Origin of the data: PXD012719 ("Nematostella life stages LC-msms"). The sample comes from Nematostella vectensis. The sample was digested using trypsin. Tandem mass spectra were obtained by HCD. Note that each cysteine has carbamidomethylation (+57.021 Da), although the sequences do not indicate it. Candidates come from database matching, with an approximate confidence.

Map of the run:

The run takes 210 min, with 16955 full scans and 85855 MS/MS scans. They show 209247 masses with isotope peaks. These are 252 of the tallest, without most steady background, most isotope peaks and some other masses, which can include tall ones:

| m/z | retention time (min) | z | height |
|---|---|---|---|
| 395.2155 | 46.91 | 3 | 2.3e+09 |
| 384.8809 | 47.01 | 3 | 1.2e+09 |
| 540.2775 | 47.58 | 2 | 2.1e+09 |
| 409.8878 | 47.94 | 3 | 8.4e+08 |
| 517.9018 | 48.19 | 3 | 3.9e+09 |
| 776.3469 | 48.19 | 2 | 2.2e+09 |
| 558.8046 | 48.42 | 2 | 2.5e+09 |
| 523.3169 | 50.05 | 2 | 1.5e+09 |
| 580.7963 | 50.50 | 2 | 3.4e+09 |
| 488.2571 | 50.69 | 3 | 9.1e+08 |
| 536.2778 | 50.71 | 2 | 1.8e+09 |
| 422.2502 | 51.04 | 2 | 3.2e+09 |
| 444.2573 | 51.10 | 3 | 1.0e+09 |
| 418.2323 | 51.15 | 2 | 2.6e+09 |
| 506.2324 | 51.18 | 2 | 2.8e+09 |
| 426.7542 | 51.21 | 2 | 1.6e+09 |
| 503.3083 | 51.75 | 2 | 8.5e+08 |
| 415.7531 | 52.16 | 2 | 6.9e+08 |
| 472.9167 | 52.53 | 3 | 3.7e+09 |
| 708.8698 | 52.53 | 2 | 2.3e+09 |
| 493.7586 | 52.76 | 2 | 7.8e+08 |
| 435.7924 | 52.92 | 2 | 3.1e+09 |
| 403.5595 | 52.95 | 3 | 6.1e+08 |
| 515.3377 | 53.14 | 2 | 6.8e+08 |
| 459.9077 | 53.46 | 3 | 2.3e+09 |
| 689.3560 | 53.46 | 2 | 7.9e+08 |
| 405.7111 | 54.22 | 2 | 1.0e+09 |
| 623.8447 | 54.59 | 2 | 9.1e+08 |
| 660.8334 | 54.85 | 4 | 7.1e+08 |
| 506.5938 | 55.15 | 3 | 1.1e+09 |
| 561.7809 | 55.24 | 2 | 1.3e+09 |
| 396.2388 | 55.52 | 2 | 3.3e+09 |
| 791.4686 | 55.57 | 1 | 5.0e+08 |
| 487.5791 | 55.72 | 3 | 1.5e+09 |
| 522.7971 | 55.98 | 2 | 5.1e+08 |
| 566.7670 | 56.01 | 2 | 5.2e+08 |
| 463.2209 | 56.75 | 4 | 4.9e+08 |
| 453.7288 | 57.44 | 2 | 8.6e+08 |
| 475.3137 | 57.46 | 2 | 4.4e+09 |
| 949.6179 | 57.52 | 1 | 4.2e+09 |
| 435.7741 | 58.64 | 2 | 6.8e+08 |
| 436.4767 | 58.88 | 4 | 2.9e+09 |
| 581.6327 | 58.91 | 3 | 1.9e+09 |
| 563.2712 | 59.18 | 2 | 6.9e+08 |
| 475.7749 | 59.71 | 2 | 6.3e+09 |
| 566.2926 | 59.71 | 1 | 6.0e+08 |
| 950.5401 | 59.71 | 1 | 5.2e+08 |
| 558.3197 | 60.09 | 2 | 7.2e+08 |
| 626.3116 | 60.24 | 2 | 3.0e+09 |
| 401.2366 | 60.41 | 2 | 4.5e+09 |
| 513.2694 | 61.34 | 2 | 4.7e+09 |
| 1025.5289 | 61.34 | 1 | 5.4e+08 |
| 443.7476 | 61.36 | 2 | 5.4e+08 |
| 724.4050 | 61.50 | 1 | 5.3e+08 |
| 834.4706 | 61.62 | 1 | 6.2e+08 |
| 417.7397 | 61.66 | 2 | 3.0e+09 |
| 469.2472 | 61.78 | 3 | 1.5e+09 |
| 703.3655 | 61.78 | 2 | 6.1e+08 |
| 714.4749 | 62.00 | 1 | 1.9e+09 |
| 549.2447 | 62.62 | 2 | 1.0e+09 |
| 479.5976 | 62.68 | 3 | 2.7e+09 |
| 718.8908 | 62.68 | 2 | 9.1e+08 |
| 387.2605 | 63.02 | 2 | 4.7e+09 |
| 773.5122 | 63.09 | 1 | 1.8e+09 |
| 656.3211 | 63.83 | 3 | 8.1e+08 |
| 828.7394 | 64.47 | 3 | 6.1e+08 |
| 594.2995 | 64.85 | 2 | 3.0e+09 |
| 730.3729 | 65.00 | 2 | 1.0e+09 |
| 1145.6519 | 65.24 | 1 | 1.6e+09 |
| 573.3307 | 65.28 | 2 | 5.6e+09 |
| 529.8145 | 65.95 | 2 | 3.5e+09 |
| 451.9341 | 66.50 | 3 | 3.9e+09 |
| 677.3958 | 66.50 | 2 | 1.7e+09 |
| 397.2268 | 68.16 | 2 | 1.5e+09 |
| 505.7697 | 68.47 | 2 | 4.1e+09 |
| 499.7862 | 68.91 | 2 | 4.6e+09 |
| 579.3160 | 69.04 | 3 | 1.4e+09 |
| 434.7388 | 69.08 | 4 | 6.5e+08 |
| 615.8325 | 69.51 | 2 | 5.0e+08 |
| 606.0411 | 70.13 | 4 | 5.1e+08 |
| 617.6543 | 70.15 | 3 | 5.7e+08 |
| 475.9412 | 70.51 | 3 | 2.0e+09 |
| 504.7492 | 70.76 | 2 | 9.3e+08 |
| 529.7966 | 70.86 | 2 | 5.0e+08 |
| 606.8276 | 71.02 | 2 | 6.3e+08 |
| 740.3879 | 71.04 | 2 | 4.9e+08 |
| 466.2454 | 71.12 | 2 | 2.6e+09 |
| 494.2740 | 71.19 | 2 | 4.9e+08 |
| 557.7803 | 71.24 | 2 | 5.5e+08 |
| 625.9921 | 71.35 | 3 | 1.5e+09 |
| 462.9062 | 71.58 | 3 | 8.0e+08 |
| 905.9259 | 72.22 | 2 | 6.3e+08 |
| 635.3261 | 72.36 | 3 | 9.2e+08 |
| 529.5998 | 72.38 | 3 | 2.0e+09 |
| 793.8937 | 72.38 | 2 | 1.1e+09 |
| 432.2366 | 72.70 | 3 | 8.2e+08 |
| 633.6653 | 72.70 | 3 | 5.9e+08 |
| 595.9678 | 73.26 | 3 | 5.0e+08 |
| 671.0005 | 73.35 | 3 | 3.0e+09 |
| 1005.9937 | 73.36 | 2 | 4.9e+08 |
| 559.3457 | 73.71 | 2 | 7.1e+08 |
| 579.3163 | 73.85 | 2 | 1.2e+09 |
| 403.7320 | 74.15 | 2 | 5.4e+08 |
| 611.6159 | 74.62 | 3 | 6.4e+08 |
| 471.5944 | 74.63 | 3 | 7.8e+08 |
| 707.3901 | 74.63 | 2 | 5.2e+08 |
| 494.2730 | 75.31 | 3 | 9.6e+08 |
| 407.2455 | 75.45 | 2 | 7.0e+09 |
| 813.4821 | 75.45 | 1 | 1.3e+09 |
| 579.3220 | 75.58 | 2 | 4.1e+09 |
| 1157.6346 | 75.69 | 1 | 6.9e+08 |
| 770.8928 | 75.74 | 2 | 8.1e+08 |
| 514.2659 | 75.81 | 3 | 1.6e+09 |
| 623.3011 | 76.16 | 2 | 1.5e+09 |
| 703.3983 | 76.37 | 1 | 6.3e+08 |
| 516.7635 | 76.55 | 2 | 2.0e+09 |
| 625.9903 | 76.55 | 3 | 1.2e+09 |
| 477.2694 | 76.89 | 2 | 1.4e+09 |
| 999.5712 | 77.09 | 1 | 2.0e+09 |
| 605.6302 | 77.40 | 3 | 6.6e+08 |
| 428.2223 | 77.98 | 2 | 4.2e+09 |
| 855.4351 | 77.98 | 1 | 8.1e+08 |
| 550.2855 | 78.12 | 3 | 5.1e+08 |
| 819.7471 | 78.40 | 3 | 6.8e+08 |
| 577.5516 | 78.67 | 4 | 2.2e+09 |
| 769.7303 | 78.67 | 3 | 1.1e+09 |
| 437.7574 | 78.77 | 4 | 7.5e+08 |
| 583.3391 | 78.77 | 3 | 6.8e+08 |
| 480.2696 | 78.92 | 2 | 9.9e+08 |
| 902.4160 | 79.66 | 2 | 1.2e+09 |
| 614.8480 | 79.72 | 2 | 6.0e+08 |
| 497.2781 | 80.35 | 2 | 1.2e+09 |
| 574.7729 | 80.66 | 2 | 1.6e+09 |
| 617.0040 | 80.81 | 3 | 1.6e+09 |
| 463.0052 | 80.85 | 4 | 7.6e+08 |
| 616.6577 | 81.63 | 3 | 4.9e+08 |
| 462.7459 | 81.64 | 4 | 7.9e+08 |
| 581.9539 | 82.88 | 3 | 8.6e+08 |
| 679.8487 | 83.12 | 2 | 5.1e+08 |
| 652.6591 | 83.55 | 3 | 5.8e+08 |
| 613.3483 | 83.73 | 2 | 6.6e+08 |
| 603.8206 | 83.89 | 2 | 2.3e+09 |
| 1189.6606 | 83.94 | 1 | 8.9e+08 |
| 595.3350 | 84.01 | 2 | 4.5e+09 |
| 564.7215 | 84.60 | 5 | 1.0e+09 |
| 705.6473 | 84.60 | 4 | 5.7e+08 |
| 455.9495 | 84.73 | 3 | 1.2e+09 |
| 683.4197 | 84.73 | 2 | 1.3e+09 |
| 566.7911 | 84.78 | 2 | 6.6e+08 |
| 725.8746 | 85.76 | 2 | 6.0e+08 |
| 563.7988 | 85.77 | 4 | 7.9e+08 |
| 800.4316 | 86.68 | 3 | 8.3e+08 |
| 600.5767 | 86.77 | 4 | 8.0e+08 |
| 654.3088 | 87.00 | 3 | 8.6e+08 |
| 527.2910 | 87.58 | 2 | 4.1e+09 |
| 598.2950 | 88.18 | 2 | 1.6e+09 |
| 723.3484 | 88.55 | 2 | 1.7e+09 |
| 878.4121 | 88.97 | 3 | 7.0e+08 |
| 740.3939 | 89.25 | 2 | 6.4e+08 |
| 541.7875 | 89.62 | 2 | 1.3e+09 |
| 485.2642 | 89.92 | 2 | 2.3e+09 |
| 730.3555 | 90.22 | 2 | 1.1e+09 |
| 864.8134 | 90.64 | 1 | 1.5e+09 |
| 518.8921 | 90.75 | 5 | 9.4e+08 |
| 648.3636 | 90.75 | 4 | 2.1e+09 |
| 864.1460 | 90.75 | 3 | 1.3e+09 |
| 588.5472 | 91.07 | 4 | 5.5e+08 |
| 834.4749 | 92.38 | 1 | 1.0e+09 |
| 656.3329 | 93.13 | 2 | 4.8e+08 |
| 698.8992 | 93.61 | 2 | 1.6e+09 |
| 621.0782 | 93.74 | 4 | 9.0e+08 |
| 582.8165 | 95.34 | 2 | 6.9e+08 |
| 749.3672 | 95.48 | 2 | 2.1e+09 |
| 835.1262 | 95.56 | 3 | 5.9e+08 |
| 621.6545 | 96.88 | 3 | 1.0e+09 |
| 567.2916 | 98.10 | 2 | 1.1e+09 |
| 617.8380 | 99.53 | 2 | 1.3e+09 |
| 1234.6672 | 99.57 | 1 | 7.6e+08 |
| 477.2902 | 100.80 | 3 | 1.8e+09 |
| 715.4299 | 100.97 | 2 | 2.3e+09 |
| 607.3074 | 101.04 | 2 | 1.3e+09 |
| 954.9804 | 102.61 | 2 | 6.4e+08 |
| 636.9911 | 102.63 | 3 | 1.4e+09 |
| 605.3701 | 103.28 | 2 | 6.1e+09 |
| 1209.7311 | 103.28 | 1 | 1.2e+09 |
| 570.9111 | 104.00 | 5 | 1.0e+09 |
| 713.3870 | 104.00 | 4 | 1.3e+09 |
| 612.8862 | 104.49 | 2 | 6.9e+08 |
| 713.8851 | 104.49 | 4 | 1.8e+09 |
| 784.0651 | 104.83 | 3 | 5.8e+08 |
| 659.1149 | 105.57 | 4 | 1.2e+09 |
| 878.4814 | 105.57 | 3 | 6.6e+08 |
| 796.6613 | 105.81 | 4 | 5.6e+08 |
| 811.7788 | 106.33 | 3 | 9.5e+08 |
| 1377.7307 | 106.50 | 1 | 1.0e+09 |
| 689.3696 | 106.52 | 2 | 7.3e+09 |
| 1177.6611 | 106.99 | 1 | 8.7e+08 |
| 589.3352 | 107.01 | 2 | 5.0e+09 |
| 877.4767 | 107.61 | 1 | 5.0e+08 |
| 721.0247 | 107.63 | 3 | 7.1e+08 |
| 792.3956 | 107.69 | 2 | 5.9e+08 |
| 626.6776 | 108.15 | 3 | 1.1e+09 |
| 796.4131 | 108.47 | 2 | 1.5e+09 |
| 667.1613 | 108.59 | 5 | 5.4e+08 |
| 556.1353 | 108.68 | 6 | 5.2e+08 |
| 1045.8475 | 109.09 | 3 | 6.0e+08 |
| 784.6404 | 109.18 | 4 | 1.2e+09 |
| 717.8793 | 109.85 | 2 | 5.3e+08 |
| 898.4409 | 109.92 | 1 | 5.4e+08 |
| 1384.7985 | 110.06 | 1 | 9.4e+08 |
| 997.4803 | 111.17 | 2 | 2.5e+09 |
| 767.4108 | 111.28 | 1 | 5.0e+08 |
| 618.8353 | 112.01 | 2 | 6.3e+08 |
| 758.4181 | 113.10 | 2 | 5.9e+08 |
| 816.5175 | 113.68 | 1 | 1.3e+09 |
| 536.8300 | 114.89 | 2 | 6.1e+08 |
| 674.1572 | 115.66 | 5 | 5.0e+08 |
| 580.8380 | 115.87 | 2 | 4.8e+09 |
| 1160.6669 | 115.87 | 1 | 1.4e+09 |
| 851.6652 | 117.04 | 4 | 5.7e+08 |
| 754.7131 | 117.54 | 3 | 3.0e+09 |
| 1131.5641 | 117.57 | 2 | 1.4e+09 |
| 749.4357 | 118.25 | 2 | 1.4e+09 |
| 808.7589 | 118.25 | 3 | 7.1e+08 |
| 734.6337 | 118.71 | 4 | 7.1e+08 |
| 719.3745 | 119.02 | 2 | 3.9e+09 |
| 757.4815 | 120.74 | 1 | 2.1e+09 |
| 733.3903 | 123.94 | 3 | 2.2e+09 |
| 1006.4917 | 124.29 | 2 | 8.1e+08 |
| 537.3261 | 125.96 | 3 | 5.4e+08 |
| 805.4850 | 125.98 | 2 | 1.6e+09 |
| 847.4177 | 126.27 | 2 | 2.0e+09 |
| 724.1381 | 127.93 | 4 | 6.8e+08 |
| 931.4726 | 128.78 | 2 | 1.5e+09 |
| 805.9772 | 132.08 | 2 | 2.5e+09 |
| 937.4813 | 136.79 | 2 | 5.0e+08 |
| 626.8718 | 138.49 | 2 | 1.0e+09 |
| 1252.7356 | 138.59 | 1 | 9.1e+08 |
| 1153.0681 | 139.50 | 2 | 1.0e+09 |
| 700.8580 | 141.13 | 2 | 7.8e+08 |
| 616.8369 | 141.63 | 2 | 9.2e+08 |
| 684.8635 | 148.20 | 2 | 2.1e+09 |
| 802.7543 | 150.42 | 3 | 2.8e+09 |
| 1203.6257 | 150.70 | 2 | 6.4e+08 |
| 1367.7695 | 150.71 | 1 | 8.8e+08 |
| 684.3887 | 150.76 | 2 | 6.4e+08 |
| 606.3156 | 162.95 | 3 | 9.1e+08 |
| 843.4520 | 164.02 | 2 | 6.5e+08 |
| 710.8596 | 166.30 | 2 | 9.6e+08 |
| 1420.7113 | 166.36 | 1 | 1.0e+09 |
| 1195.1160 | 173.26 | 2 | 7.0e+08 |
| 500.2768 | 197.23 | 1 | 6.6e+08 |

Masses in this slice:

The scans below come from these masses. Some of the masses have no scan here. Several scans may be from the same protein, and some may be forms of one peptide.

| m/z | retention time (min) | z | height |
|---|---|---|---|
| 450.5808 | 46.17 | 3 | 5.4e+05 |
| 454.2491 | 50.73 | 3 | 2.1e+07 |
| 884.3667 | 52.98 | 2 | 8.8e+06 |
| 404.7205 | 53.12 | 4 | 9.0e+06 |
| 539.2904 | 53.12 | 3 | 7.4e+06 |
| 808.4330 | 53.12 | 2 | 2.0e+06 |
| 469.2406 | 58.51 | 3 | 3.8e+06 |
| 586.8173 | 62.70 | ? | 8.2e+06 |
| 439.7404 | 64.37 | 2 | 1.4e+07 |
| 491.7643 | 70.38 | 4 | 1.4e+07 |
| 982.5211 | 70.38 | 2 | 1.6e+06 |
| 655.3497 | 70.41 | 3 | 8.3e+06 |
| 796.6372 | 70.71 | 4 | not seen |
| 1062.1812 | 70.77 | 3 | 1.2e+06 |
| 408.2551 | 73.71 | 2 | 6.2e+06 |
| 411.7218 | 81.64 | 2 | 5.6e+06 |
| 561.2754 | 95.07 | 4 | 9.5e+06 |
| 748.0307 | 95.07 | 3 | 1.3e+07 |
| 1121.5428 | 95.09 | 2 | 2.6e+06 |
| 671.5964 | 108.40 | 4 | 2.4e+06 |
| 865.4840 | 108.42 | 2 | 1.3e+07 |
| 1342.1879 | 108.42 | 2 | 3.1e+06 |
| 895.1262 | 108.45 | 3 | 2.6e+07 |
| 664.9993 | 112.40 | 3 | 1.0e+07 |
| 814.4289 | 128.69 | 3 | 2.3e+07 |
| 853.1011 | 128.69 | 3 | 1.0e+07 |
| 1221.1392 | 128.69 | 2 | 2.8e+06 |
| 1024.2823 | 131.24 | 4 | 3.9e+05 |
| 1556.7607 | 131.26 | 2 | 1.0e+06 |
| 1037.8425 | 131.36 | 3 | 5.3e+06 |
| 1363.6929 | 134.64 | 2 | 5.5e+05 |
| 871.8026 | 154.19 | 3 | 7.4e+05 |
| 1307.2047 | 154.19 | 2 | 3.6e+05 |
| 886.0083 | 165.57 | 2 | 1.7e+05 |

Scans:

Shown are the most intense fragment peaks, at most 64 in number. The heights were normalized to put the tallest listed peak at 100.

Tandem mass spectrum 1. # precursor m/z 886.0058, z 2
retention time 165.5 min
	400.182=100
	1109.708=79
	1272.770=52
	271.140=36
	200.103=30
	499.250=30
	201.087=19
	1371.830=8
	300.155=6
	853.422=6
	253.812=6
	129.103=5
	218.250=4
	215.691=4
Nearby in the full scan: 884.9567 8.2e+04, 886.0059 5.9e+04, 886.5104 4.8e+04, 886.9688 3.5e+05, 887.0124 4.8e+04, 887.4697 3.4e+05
Best hit: [Carbamyl]-GVAEVYPTIIVLGALGR - tentative
Fragment ions:
200.103,b2
201.087,AE internal
271.140,b3
300.155,VAE internal
400.182,b4
499.250,b5
1109.708,y11
1272.770,y12
1371.830,y13

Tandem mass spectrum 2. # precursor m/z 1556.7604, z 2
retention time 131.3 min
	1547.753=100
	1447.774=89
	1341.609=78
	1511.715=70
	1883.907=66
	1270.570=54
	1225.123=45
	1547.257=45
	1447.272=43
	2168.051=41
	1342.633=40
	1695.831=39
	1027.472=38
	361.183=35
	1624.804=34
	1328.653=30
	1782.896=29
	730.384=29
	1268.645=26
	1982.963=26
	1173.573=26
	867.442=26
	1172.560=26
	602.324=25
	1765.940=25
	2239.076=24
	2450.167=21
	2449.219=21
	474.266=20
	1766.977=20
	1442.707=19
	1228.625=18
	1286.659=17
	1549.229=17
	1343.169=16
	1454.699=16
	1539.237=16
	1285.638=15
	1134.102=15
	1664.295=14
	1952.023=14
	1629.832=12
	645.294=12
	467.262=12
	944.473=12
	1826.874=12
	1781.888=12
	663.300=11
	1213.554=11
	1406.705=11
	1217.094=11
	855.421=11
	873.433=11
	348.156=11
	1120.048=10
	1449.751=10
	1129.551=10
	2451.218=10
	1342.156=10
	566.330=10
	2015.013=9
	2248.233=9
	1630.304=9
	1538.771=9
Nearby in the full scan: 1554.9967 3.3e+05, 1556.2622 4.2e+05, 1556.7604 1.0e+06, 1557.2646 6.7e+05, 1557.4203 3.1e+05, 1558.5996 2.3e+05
Best hit: EVAEFSPIAGQVGMALGIAGWCHQQLGER picked at isotope +1 - confident
Fragment ions:
348.156,AEF internal
361.183,y3
467.262,PIAGQ internal
474.266,y4
566.330,PIAGQV internal
602.324,y5
645.294,b6-18
663.300,b6
730.384,y6
855.421,b8-18
867.442,y7
873.433,b8
944.473,b9
1027.472,y8
1120.048,y21^2
1129.551,b11
1213.554,y9
1225.123,y23^2
1228.625,b12
1268.645,y24^2
1270.570,y10
1285.638,b13
1341.609,y11
1342.156,y25^2
1454.699,y12
1511.715,y13
1547.257,parent-18^2
1547.753,parent-17^2
1624.804,y14
1695.831,y15
1826.874,y16
1883.907,y17
1982.963,y18
2168.051,y20
2239.076,y21
2449.219,y23

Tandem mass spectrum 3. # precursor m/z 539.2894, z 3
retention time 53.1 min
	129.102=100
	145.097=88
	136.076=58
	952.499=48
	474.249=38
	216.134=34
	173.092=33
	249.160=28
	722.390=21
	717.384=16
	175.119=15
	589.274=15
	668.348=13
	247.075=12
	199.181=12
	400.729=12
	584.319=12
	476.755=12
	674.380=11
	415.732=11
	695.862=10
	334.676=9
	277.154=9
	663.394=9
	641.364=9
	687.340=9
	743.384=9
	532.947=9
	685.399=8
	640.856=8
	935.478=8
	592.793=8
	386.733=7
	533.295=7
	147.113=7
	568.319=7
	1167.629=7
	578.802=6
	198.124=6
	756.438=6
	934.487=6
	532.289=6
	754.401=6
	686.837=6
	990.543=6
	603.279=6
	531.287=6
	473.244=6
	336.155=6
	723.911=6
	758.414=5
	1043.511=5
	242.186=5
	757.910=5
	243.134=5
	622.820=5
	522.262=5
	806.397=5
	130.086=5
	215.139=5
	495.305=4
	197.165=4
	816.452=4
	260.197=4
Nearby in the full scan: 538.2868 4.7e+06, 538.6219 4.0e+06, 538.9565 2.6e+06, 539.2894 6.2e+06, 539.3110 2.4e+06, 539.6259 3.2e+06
Best hit: TAYISKPTWGNHLK - confident
Fragment ions:
129.102,y1-18
130.086,y1-17
136.076,imm(Y)
145.097,a2
147.113,y1
173.092,b2
198.124,SK-18 internal
216.134,SK internal
242.186,y2-18
249.160,YI-28 internal
260.197,y2
277.154,YI internal
336.155,b3
476.755,y8^2
532.289,y9-17^2
568.319,y5
584.319,y10^2
640.856,y11^2
641.364,y11^2+i
722.390,y12^2
754.401,y6
757.910,y13^2
758.414,y13^2+i
934.487,y8-18
935.478,y8-17
952.499,y8
1167.629,y10

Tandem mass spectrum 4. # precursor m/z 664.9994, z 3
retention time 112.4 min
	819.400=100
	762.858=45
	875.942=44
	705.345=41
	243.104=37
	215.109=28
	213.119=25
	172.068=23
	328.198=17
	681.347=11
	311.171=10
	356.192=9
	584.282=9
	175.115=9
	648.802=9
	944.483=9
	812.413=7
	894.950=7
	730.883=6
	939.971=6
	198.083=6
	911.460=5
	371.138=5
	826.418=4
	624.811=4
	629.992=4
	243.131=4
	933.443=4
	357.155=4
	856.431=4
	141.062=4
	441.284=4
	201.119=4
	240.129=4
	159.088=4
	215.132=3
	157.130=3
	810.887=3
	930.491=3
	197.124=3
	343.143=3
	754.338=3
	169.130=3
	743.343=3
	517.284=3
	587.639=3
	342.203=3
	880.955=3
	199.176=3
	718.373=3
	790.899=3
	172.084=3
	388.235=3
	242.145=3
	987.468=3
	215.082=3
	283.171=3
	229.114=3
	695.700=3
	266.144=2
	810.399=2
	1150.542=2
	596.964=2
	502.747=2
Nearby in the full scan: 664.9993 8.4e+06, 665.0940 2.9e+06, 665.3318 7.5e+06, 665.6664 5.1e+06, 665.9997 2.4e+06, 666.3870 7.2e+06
Best hit: not identified

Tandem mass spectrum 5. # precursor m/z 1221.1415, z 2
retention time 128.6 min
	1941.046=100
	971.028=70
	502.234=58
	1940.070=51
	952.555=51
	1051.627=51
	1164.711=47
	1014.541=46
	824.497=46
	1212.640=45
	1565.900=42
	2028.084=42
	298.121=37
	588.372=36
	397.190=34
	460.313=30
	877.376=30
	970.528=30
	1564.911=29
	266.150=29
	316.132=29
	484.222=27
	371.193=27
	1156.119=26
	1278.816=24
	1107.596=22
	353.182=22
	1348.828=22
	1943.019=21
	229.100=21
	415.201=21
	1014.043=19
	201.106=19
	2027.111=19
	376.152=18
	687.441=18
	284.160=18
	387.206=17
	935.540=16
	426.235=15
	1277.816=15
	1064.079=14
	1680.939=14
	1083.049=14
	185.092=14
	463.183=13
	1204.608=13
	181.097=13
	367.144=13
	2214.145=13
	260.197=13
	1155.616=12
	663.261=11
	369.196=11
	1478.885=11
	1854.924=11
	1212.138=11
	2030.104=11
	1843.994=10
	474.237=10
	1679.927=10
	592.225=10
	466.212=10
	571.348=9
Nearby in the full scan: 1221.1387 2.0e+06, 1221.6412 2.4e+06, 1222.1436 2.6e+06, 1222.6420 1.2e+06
Best hit: MPSVSPYDSEALLVQHVQSLLK - confident
Fragment ions:
185.092,PS internal
201.106,a2
229.100,b2
260.197,y2
266.150,PSV-18 internal
284.160,PSV internal
298.121,b3-18
316.132,b3
371.193,PSVS internal
376.152,PYD internal
387.206,a4
397.190,b4-18
415.201,b4
460.313,y4
463.183,SPYD internal
474.237,a5
484.222,b5-18
502.234,b5
571.348,y5-17
588.372,y5
592.225,PYDSE internal
663.261,PYDSEA internal
687.441,y6
824.497,y7
877.376,b8
935.540,y8-17
952.555,y8
970.528,y17^2
1014.043,y18^2
1051.627,y9
1155.616,y21^2
1156.119,y21^2+i
1164.711,y10
1212.138,parent-18^2
1348.828,y12
1564.911,y14
1679.927,y15
1680.939,y15+i

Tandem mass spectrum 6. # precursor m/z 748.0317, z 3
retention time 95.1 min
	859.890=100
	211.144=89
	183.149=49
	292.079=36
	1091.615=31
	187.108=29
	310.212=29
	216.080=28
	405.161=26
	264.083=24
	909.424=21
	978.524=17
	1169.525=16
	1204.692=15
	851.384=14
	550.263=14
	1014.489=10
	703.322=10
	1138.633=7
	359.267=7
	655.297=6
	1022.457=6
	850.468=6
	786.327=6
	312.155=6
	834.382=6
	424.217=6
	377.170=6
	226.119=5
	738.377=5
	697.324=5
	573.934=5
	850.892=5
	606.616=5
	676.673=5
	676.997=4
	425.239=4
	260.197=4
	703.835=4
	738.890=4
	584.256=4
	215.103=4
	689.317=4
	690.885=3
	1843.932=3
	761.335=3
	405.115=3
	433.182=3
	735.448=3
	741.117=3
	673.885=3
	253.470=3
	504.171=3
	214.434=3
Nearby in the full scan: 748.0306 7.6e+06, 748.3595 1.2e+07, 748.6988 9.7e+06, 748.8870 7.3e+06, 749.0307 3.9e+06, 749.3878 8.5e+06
Best hit: DVPLVPTDHVFHVMACYNK - confident
Fragment ions:
187.108,a2
215.103,b2
310.212,VPL internal
312.155,b3
424.217,y3
425.239,b4
550.263,PTDHV internal
584.256,y4
655.297,y5
703.322,y11^2
786.327,y6
850.892,y14-18^2
851.384,y14-17^2
859.890,y14^2
909.424,y15^2
1014.489,y17^2
1022.457,y8
1169.525,y9

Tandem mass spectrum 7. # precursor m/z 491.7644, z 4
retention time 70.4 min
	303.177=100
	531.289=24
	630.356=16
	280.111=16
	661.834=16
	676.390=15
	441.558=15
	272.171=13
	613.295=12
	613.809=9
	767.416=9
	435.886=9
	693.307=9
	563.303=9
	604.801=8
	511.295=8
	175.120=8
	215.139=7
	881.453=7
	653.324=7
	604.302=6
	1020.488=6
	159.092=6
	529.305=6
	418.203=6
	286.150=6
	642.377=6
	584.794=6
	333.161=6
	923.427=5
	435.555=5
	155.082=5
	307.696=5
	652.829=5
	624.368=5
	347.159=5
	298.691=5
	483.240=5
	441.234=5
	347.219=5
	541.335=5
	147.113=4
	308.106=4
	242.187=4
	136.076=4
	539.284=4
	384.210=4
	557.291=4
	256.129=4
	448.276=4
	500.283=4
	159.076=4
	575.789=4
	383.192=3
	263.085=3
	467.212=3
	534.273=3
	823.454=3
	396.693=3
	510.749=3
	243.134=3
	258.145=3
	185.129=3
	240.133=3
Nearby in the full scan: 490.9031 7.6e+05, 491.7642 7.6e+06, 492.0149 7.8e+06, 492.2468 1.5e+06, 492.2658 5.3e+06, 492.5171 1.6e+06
Best hit: LKELGTPGTWNHVIDQR - confident
Fragment ions:
155.082,PG internal
159.076,GT internal
159.092,imm(W)
175.120,y1
215.139,EL-28 internal
240.133,KE-18 internal
242.187,b2
243.134,EL internal
256.129,GTP internal
258.145,KE internal
286.150,y2-17
303.177,y2
384.210,y6^2
418.203,y3
441.234,y7^2
441.558,y11^3
531.289,y4
534.273,y8^2
541.335,b5
575.789,y9-18^2
584.794,y9^2
604.302,y10-18^2
604.801,y10-17^2
624.368,b6-18
630.356,y5
642.377,b6
652.829,y11-18^2
653.324,y11-17^2
661.834,y11^2
693.307,PGTWNH internal
767.416,y6
881.453,y7

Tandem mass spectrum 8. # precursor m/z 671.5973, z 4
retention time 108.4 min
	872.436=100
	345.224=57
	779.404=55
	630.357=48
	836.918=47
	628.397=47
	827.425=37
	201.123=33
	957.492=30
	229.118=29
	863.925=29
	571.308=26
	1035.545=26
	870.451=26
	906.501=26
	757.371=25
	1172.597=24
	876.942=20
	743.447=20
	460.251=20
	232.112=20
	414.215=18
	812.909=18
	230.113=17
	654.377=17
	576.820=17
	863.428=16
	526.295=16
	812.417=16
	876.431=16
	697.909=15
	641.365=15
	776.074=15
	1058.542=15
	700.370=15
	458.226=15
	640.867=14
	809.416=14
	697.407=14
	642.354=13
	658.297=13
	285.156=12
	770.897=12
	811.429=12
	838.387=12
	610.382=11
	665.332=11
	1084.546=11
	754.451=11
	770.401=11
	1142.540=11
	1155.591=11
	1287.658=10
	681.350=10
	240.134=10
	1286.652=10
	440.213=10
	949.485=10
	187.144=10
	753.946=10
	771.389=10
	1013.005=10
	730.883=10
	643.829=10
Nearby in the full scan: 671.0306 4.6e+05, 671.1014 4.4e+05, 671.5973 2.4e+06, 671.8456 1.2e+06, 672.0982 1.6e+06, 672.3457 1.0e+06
Best hit: VETQLAQGIADGTLNHEYLGIDGLR - confident
Fragment ions:
201.123,a2
229.118,b2
230.113,TQ internal
345.224,y3
440.213,b4-18
458.226,b4
460.251,y4
571.308,b5
630.357,y6
643.829,y11^2
681.350,y19^3
700.370,y12^2
743.447,y7
770.401,b7
770.897,y14-17^2
779.404,y14^2
809.416,b8-18
827.425,b8
836.918,y15^2
863.428,y16-18^2
863.925,y16-17^2
872.436,y16^2
906.501,y8
957.492,y18^2
1013.005,y19-17^2
1035.545,y9
1172.597,y10
1286.652,y11
1287.658,y11+i

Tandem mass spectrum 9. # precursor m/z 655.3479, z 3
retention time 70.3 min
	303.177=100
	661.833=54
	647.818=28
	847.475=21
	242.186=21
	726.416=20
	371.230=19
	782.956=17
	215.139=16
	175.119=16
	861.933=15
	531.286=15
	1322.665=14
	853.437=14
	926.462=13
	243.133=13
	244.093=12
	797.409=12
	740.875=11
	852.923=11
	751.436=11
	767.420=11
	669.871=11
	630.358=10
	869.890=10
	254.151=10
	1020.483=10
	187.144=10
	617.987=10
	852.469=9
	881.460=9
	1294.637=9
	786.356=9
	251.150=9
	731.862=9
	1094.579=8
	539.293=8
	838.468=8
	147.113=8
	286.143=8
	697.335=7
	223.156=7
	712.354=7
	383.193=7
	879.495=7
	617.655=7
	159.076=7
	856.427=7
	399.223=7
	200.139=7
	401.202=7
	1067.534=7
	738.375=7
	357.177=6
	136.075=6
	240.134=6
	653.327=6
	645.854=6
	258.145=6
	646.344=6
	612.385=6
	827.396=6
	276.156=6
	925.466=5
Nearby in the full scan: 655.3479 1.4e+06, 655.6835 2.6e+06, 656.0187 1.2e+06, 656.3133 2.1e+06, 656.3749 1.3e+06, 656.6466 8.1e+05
The same neutral mass as scan 7, at another charge and at about the same time. Recurring here: that scan's b2, y1, y2, y4, y5, y6, y7 and y11^2.
Best hit: LKELGTPGTWNHVIDQR - confident
Fragment ions:
159.076,GT internal
175.119,y1
215.139,EL-28 internal
240.134,KE-18 internal
242.186,b2
243.133,EL internal
244.093,DQ internal
258.145,KE internal
303.177,y2
357.177,IDQ internal
371.230,b3
401.202,ELGT internal
531.286,y4
617.655,y16^3
617.987,y16^3+i
630.358,y5
653.327,y11-17^2
661.833,y11^2
712.354,y12^2
731.862,y13-18^2
740.875,y13^2
767.420,y6
797.409,y14^2
852.923,y15-18^2
861.933,y15^2
879.495,b9-18
881.460,y7
1067.534,y8
1322.665,y11

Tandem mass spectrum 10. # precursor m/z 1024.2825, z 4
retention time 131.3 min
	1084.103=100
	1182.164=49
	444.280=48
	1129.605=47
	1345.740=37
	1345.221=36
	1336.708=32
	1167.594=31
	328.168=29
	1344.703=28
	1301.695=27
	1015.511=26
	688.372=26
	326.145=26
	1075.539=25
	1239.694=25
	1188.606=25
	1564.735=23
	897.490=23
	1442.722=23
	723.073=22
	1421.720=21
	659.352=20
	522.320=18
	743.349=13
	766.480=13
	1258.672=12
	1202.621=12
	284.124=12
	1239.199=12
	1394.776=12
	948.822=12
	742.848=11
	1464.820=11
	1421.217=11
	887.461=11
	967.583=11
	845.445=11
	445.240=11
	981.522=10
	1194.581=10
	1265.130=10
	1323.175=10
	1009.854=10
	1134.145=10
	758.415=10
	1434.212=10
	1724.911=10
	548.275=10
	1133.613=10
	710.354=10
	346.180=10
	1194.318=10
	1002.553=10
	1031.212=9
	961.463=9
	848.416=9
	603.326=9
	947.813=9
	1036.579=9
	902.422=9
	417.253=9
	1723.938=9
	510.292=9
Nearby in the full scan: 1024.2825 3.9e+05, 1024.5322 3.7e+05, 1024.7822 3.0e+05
Best hit: LTMVVDVSCDIGNPNNPVPFIENATTPTKPVDVLPLSK picked at isotope +2 - tentative or LTMVVDVSCDIGNPN[Deamidated]NPVPFIENATTPTKPVDVLPLSK picked at isotope +1 - doubtful or LTMVVDVSCDIGNPNN[Deamidated]PVPFIENATTPTKPVDVLPLSK picked at isotope +1 - doubtful
The 1 Da shift has two readings: isotope or deamidation.
Fragment ions, taking the likeliest candidate:
326.145,NPN internal
328.168,b3-18
346.180,b3
444.280,y4
723.073,y20^3
758.415,b7
845.445,b8
967.583,y9
1084.103,y20^2
1182.164,y22^2
1239.199,y23^2
1239.694,y23^2+i

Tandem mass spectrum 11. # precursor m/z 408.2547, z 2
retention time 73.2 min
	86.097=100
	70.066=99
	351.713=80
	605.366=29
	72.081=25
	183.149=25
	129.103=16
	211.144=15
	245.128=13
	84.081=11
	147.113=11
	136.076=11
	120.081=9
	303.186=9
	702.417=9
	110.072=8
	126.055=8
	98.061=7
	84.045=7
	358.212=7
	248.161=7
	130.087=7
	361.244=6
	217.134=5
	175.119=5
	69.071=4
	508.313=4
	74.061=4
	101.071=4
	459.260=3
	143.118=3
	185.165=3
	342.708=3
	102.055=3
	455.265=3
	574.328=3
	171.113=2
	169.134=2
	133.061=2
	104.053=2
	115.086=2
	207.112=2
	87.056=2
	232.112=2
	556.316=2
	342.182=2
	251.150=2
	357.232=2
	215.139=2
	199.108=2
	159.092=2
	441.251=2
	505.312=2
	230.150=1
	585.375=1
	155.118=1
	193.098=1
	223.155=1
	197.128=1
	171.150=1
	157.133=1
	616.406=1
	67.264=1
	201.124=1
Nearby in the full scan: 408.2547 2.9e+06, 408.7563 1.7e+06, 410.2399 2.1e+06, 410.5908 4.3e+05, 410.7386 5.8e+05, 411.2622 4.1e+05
Best hit: IPPFLTK - confident
Fragment ions:
70.066,imm(P)
74.061,imm(T)
84.081,imm(K-17)
86.097,imm(L/I)
120.081,imm(F)
129.103,y1-18
130.087,y1-17
147.113,y1
183.149,a2
197.128,LT-18 internal
211.144,b2
215.139,LT internal
217.134,PF-28 internal
230.150,y2-18
245.128,PF internal
248.161,y2
303.186,y5^2
342.182,PPF internal
342.708,y6-18^2
351.713,y6^2
358.212,PFL internal
361.244,y3
455.265,b4
459.260,PFLT internal
508.313,y4
556.316,PPFLT internal
605.366,y5
702.417,y6

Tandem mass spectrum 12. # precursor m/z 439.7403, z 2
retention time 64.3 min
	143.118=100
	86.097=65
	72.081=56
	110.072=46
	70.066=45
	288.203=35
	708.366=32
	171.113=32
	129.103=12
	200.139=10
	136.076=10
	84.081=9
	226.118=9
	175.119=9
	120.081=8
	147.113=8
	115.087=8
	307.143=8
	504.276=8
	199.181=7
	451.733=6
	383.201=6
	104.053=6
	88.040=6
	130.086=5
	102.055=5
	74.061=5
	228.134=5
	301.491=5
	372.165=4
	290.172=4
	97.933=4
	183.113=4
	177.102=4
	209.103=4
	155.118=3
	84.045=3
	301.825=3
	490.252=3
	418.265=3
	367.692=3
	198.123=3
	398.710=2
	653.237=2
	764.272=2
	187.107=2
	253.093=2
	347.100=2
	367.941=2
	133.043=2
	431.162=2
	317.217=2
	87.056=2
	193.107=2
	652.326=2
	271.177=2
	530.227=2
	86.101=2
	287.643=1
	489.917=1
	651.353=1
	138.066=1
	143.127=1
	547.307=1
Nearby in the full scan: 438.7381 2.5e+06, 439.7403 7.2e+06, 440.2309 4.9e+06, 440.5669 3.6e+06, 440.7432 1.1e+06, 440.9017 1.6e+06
Best hit: AVGFTDIR - fairly confident
Fragment ions:
72.081,imm(V)
74.061,imm(T)
86.097,imm(L/I)
88.040,imm(D)
120.081,imm(F)
143.118,a2
171.113,b2
175.119,y1
200.139,a3
228.134,b3
271.177,y2-17
288.203,y2
504.276,y4
708.366,y6
Likely co-fragmented peptide: YAHMVGLETGLK (3+), giving y1 147.113, y3 317.217, b3 372.165, y4 418.265, y5 547.307

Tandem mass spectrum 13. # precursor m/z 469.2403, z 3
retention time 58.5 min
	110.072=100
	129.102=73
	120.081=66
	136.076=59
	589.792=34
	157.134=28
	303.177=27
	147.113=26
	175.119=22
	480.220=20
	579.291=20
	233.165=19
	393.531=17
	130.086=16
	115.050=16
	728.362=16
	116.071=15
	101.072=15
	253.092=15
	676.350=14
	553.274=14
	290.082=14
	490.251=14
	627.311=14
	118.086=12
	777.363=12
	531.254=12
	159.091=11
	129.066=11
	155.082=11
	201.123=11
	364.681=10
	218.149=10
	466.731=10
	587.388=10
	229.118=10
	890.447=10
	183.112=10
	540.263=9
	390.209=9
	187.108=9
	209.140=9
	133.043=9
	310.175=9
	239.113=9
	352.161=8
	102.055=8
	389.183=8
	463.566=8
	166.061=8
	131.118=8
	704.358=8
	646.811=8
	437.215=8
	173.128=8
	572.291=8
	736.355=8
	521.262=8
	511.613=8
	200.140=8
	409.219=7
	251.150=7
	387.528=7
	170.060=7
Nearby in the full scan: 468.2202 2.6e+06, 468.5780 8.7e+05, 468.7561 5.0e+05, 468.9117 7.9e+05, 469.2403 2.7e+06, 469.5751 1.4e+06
Best hit: [Carbamyl]-AIHDVVTHKDEV - fairly confident
Fragment ions:
102.055,imm(E)
110.072,imm(H)
115.050,b1
118.086,y1
200.140,a2
229.118,y2-18
352.161,HDV internal
364.681,y6^2
390.209,b7^2
393.531,y10^3
463.566,parent-17^3
480.220,b4
490.251,y4
521.262,y9^2
579.291,b5
589.792,y10^2
627.311,y5
728.362,y6

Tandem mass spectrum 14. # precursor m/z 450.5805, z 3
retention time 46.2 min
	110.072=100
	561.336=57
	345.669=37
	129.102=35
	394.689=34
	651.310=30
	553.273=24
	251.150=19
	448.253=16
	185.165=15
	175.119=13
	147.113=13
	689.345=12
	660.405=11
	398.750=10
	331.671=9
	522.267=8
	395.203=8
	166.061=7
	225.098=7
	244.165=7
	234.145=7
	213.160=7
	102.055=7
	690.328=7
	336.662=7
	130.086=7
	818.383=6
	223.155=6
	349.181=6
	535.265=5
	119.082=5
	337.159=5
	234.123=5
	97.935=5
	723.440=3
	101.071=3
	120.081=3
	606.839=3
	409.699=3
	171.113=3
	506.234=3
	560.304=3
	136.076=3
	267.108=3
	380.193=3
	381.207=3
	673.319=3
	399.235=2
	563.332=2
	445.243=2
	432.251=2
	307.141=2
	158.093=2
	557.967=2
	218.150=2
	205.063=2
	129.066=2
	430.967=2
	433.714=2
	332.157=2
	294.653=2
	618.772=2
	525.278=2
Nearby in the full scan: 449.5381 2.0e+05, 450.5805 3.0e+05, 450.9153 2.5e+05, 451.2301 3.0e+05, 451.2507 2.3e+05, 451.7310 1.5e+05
Best hit: HSTINHVIVSSR - confident
Fragment ions:
110.072,imm(H)
158.093,y1-17
175.119,y1
185.165,VI-28 internal
213.160,VI internal
225.098,b2
332.157,y3-17
336.662,b6-18^2
337.159,b6-17^2
345.669,b6^2
349.181,y3
395.203,b7^2
399.235,y7^2
448.253,y4
525.278,a5
535.265,b5-18
553.273,b5
561.336,y5
606.839,y11^2
660.405,y6
690.328,b6

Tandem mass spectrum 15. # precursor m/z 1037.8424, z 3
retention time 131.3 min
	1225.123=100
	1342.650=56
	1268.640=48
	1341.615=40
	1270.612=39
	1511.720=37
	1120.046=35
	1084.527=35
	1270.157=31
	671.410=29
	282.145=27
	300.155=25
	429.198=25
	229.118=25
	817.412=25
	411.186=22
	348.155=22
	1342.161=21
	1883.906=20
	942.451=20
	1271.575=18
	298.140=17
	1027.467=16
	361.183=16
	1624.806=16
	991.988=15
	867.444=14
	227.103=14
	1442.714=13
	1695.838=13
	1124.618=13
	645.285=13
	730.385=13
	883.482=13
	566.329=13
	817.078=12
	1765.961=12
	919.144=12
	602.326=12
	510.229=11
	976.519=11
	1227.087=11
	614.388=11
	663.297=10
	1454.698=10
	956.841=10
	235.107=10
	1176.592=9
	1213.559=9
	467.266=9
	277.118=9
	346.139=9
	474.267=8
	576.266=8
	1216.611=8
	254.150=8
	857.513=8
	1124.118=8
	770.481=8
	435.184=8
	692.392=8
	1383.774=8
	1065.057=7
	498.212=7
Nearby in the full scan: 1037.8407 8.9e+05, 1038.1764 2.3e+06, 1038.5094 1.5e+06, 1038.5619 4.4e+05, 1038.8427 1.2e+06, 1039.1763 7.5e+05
Best hit: EVAEFSPIAGQVGMALGIAGWCHQQLGER - confident
Fragment ions:
229.118,b2
235.107,FS internal
277.118,EF internal
282.145,b3-18
300.155,b3
348.155,AEF internal
361.183,y3
411.186,b4-18
429.198,b4
435.184,AEFS internal
474.267,y4
566.329,PIAGQV internal
576.266,b5
602.326,y5
645.285,b6-18
663.297,b6
730.385,y6
867.444,y7
942.451,y17^2
991.988,y18^2
1027.467,y8
1084.527,y20^2
1120.046,y21^2
1176.592,y22^2
1213.559,y9
1216.611,y23-17^2
1225.123,y23^2
1268.640,y24^2
1341.615,y11
1342.161,y25^2
1454.698,y12
1511.720,y13
1624.806,y14
1695.838,y15
1883.906,y17

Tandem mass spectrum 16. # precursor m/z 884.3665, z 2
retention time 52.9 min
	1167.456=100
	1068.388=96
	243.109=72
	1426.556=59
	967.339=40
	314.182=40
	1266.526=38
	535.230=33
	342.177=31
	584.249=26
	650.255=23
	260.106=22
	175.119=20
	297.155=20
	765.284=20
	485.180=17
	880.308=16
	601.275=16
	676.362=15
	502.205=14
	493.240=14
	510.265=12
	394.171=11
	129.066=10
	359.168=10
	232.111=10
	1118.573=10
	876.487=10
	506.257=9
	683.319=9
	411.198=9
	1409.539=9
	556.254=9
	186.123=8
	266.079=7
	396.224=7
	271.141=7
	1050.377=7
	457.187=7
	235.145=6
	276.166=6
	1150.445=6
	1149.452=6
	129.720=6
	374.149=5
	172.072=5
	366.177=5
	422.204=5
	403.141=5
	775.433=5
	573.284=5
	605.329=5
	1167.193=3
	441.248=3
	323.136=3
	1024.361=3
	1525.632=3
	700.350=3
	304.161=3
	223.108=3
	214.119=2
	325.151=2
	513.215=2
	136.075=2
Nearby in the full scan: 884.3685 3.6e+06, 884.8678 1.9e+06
Best hit: AGNVCVVTSDDDCAER - confident
Fragment ions:
129.066,b2
172.072,GN internal
175.119,y1
186.123,NV-28 internal
214.119,NV internal
232.111,VC-28 internal
243.109,b3
260.106,VC internal
271.141,GNV internal
304.161,y2
314.182,a4
325.151,b4-17
342.177,b4
374.149,NVC internal
485.180,b5-17
502.205,b5
535.230,y4
573.284,a6
584.249,b6-17
601.275,b6
650.255,y5
683.319,b7-17
700.350,b7
765.284,y6
880.308,y7
967.339,y8
1050.377,y9-18
1068.388,y9
1149.452,y10-18
1150.445,y10-18+i
1167.456,y10
1266.526,y11
1409.539,y12-17
1426.556,y12
1525.632,y13

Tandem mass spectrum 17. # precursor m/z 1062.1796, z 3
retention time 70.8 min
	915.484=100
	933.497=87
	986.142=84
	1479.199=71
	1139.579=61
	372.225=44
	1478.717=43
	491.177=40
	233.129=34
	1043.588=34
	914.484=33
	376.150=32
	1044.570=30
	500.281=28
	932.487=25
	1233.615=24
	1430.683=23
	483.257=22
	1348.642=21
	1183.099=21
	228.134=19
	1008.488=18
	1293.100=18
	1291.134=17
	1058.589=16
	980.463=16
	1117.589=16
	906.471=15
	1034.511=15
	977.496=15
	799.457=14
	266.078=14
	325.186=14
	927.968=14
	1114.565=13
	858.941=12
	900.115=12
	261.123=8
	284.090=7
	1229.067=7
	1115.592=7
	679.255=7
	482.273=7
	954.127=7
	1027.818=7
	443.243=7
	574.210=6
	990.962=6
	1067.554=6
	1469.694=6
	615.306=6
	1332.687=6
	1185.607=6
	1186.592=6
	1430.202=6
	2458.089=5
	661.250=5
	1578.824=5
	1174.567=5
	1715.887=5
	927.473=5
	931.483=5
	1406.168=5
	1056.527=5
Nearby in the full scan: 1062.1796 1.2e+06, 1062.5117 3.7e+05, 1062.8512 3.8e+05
Best hit: NLPYDDTSPISQHHVFFAHAYKDQPGAK picked at isotope +1 - confident
Fragment ions:
228.134,b2
325.186,b3
372.225,y4
376.150,PYD internal
483.257,y5-17
491.177,PYDD internal
500.281,y5
615.306,y6
679.255,PYDDTS internal
906.471,y8
977.496,y9
986.142,y26^3
990.962,b17-18^2
1034.511,y18^2
1114.565,y10
1139.579,y20^2
1174.567,y21-17^2
1183.099,y21^2
1185.607,y11
1233.615,y22^2
1291.134,y23^2
1332.687,y12
1348.642,y24^2
1430.202,y25^2
1469.694,y26-18^2
1478.717,y26^2
1578.824,y14
1715.887,y15

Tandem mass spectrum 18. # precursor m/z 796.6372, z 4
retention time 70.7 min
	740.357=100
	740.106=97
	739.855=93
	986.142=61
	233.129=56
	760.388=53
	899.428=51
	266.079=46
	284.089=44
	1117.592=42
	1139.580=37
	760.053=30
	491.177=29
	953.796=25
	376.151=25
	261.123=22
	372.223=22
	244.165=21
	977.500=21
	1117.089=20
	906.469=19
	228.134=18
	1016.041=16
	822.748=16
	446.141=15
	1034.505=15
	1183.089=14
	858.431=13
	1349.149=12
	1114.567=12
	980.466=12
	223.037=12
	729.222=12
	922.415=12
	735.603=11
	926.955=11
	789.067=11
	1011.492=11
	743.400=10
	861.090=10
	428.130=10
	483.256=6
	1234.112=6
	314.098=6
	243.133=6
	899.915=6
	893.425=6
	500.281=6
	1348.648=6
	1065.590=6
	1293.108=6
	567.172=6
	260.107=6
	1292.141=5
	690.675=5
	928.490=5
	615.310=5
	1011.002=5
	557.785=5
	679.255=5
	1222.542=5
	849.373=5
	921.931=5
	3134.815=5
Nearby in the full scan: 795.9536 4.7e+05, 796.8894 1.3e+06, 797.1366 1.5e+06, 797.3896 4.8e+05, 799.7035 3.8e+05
Best hit: NLPYDDTSPISQHHVFFAHAYKDQPGAK - confident
Fragment ions:
228.134,b2
372.223,y4
376.151,PYD internal
483.256,y5-17
491.177,PYDD internal
500.281,y5
557.785,y10^2
615.310,y6
679.255,PYDDTS internal
690.675,b18^3
739.855,y26^4
740.106,y26^4+i
740.357,y26^4+2i
743.400,y7
760.053,y20^3
760.388,y20^3+i
789.067,y21^3
822.748,y22^3
858.431,y15^2
861.090,y23^3
899.428,y24^3
906.469,y8
926.955,y16^2
953.796,y25^3
977.500,y9
986.142,y26^3
1034.505,y18^2
1114.567,y10
1139.580,y20^2
1183.089,y21^2
1348.648,y24^2
1349.149,y24^2+i

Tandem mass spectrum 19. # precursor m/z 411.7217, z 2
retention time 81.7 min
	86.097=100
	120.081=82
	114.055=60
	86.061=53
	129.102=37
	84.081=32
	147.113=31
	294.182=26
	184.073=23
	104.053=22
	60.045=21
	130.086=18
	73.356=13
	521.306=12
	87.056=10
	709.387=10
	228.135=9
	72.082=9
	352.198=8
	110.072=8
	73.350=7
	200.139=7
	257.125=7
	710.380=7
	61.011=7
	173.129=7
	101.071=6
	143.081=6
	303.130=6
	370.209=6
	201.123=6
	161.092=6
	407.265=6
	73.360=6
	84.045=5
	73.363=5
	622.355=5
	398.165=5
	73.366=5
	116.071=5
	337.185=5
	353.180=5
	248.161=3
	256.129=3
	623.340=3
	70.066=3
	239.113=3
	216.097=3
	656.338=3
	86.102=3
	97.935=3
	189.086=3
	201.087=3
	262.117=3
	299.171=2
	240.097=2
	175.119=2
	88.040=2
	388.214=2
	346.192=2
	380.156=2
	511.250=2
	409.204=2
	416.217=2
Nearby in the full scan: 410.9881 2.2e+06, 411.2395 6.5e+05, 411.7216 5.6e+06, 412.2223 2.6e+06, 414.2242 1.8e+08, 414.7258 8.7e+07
Best hit: [Acetyl]-ASTNLFK - confident
Fragment ions:
60.045,imm(S)
84.081,imm(K-17)
86.061,a1
86.097,imm(L/I)
87.056,imm(N)
114.055,b1
120.081,imm(F)
129.102,y1-18
130.086,y1-17
147.113,y1
161.092,ST-28 internal
189.086,ST internal
200.139,NL-28 internal
201.087,b2
216.097,TN internal
228.135,NL internal
294.182,y2
303.130,STN internal
346.192,y6-18^2
398.165,b4-18
407.265,y3
416.217,STNL internal
511.250,b5-18
521.306,y4
622.355,y5
709.387,y6

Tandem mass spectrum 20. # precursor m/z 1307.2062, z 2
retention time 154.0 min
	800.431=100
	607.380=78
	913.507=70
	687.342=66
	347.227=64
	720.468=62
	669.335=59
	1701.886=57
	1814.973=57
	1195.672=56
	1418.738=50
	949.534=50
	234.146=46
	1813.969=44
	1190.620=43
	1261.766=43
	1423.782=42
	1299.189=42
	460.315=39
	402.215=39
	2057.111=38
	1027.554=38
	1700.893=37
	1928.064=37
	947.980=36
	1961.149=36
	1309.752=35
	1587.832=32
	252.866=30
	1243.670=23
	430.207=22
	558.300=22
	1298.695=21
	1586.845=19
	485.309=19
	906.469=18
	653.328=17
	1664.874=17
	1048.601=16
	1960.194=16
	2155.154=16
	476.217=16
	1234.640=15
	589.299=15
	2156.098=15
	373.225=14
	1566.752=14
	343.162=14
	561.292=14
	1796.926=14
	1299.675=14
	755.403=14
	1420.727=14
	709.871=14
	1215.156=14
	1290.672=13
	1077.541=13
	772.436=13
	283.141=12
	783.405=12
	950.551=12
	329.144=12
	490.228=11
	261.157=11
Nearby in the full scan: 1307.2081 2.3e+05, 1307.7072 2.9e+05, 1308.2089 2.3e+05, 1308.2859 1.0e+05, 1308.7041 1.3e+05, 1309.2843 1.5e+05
Best hit: AGGPFKEILNYDIFVNDIFLLSK - confident
Fragment ions:
234.146,y2
261.157,IF internal
283.141,b4
329.144,VND internal
343.162,NDI internal
347.227,y3
373.225,PFK internal
402.215,a5
430.207,b5
460.315,y4
476.217,FVND internal
490.228,NDIF internal
558.300,b6
607.380,y5
653.328,b12^2
669.335,b7-18
687.342,b7
709.871,b13^2
720.468,y6
772.436,a8
783.405,b14^2
800.431,b8
913.507,b9
949.534,y8
1027.554,b10
1048.601,y9
1077.541,b19^2
1190.620,b11
1195.672,y10
1234.640,y21-17^2
1298.695,parent-17^2
1299.189,parent-17^2+i
1418.738,b13
1423.782,y12
1586.845,y13
1664.874,b15
1700.893,y14
1701.886,y14+i
1796.926,y15-17
1813.969,y15
1814.973,y15+i

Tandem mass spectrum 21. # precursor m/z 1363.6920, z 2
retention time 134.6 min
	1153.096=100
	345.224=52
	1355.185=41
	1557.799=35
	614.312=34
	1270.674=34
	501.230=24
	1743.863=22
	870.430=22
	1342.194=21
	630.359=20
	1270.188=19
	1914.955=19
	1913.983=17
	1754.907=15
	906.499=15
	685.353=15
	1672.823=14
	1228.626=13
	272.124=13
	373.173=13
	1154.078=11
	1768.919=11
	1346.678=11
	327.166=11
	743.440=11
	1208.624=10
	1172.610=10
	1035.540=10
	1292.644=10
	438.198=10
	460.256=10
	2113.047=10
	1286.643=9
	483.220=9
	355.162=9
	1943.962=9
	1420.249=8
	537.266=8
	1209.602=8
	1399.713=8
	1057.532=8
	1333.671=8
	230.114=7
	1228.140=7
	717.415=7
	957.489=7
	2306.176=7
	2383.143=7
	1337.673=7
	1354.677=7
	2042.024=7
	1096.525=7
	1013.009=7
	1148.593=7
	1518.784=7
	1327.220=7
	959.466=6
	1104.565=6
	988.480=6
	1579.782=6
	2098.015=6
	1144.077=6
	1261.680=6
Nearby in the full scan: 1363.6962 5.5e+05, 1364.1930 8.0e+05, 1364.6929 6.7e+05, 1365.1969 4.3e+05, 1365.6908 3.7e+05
Compared with scan 8, this peptide measures about 43.01 Da heavier. The peaks in common include scan 8's y4, y6, y7, y8, y9, y10, y11 and y18^2. Shifted by that mass: that scan's b2 to 272.124, b4 to 501.230, b5 to 614.312, b8 to 870.430.
Best hit: [Carbamyl]-VETQLAQGIADGTLNHEYLGIDGLR - fairly confident
Fragment ions:
230.114,TQ internal
272.124,b2
345.224,y3
355.162,b3-18
373.173,b3
460.256,y4
483.220,b4-18
501.230,b4
614.312,b5
630.359,y6
685.353,b6
743.440,y7
870.430,b8
906.499,y8
957.489,y18^2
1013.009,y19-17^2
1035.540,y9
1104.565,y21-18^2
1172.610,y10
1228.140,y23^2
1286.643,y11
1292.644,y24^2
1354.677,parent-18^2
1355.185,parent-17^2
1399.713,y12
1557.799,y14
1672.823,y15
1743.863,y16
1913.983,y18
2042.024,y19
2113.047,y20

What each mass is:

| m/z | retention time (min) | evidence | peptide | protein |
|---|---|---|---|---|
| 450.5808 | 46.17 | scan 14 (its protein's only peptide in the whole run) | HSTINHVIVSSR | Protein zwilch (A7SRF7) (rests on one peptide) |
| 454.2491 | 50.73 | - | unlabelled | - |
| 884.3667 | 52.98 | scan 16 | AGNVCVVTSDDDCAER | Aspartate aminotransferase (A7SPW2) |
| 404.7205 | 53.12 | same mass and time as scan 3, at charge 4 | TAYISKPTWGNHLK | Aspartate aminotransferase (A7SPW2) |
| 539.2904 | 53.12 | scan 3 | TAYISKPTWGNHLK | Aspartate aminotransferase (A7SPW2) |
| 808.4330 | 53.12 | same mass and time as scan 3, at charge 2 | TAYISKPTWGNHLK | Aspartate aminotransferase (A7SPW2) |
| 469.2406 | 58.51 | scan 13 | [Carbamyl]-AIHDVVTHKDEV | Aspartate aminotransferase (A7SPW2) |
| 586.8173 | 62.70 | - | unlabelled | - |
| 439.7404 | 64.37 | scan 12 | AVGFTDIR | Aspartate aminotransferase (A7SPW2) |
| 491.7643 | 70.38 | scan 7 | LKELGTPGTWNHVIDQR | Aspartate aminotransferase (A7SPW2) |
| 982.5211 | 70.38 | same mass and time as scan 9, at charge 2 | LKELGTPGTWNHVIDQR | Aspartate aminotransferase (A7SPW2) |
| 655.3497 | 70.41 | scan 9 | LKELGTPGTWNHVIDQR | Aspartate aminotransferase (A7SPW2) |
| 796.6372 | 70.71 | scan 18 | NLPYDDTSPISQHHVFFAHAYKDQPGAK | Saccharopine dehydrogenase [NAD(+), L-lysine-forming] (A7S2W5) |
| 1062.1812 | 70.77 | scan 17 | NLPYDDTSPISQHHVFFAHAYKDQPGAK picked at isotope +1 | Saccharopine dehydrogenase [NAD(+), L-lysine-forming] (A7S2W5) |
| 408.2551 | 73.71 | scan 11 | IPPFLTK | Saccharopine dehydrogenase [NAD(+), L-lysine-forming] (A7S2W5) |
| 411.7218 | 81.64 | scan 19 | [Acetyl]-ASTNLFK | Aspartate aminotransferase (A7SPW2) |
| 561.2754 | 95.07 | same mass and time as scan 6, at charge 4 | DVPLVPTDHVFHVMACYNK | Aspartate aminotransferase (A7SPW2) |
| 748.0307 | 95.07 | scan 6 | DVPLVPTDHVFHVMACYNK | Aspartate aminotransferase (A7SPW2) |
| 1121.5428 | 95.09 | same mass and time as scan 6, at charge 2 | DVPLVPTDHVFHVMACYNK | Aspartate aminotransferase (A7SPW2) |
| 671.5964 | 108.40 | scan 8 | VETQLAQGIADGTLNHEYLGIDGLR | Aspartate aminotransferase (A7SPW2) |
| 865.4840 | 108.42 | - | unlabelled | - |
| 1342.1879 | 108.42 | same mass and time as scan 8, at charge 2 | VETQLAQGIADGTLNHEYLGIDGLR | Aspartate aminotransferase (A7SPW2) |
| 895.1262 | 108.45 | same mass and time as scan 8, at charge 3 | VETQLAQGIADGTLNHEYLGIDGLR | Aspartate aminotransferase (A7SPW2) |
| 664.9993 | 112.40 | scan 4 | unlabelled | - |
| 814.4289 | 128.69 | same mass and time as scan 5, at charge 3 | MPSVSPYDSEALLVQHVQSLLK | Saccharopine dehydrogenase [NAD(+), L-lysine-forming] (A7S2W5) |
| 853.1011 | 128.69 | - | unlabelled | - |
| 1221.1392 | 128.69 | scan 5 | MPSVSPYDSEALLVQHVQSLLK | Saccharopine dehydrogenase [NAD(+), L-lysine-forming] (A7S2W5) |
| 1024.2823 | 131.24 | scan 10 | LTMVVDVSCDIGNPNNPVPFIENATTPTKPVDVLPLSK picked at isotope +2 (uncertain) | Saccharopine dehydrogenase [NAD(+), L-lysine-forming] (A7S2W5) |
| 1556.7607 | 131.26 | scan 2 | EVAEFSPIAGQVGMALGIAGWCHQQLGER picked at isotope +1 | Saccharopine dehydrogenase [NAD(+), L-lysine-forming] (A7S2W5) |
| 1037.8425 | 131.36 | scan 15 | EVAEFSPIAGQVGMALGIAGWCHQQLGER | Saccharopine dehydrogenase [NAD(+), L-lysine-forming] (A7S2W5) |
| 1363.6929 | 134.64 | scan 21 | [Carbamyl]-VETQLAQGIADGTLNHEYLGIDGLR | Aspartate aminotransferase (A7SPW2) |
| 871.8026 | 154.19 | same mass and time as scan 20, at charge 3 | AGGPFKEILNYDIFVNDIFLLSK | Saccharopine dehydrogenase [NAD(+), L-lysine-forming] (A7S2W5) |
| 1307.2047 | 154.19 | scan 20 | AGGPFKEILNYDIFVNDIFLLSK | Saccharopine dehydrogenase [NAD(+), L-lysine-forming] (A7S2W5) |
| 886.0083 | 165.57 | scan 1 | [Carbamyl]-GVAEVYPTIIVLGALGR (only a guess) | Saccharopine dehydrogenase [NAD(+), L-lysine-forming] (A7S2W5), if the peptide is right |

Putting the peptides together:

- Scans 2, 5, 10, 11, 15, 17, 18 and 20: 6 peptides of Saccharopine dehydrogenase [NAD(+), L-lysine-forming] (NEMVEDRAFT_v1g165768, A7S2W5). These scans cover residues 80-107, 134-184, 236-265 and 275-312 of its 374 residues. Scan 1 may belong here too.
- Scans 3, 6, 7, 8, 9, 12, 13, 16, 19 and 21: 8 peptides of Aspartate aminotransferase (NEMVEDRAFT_v1g246662, A7SPW2). These scans cover residues 2-27, 57-81, 131-144, 148-155, 266-281, 340-356 and 402-413 of its 413 residues.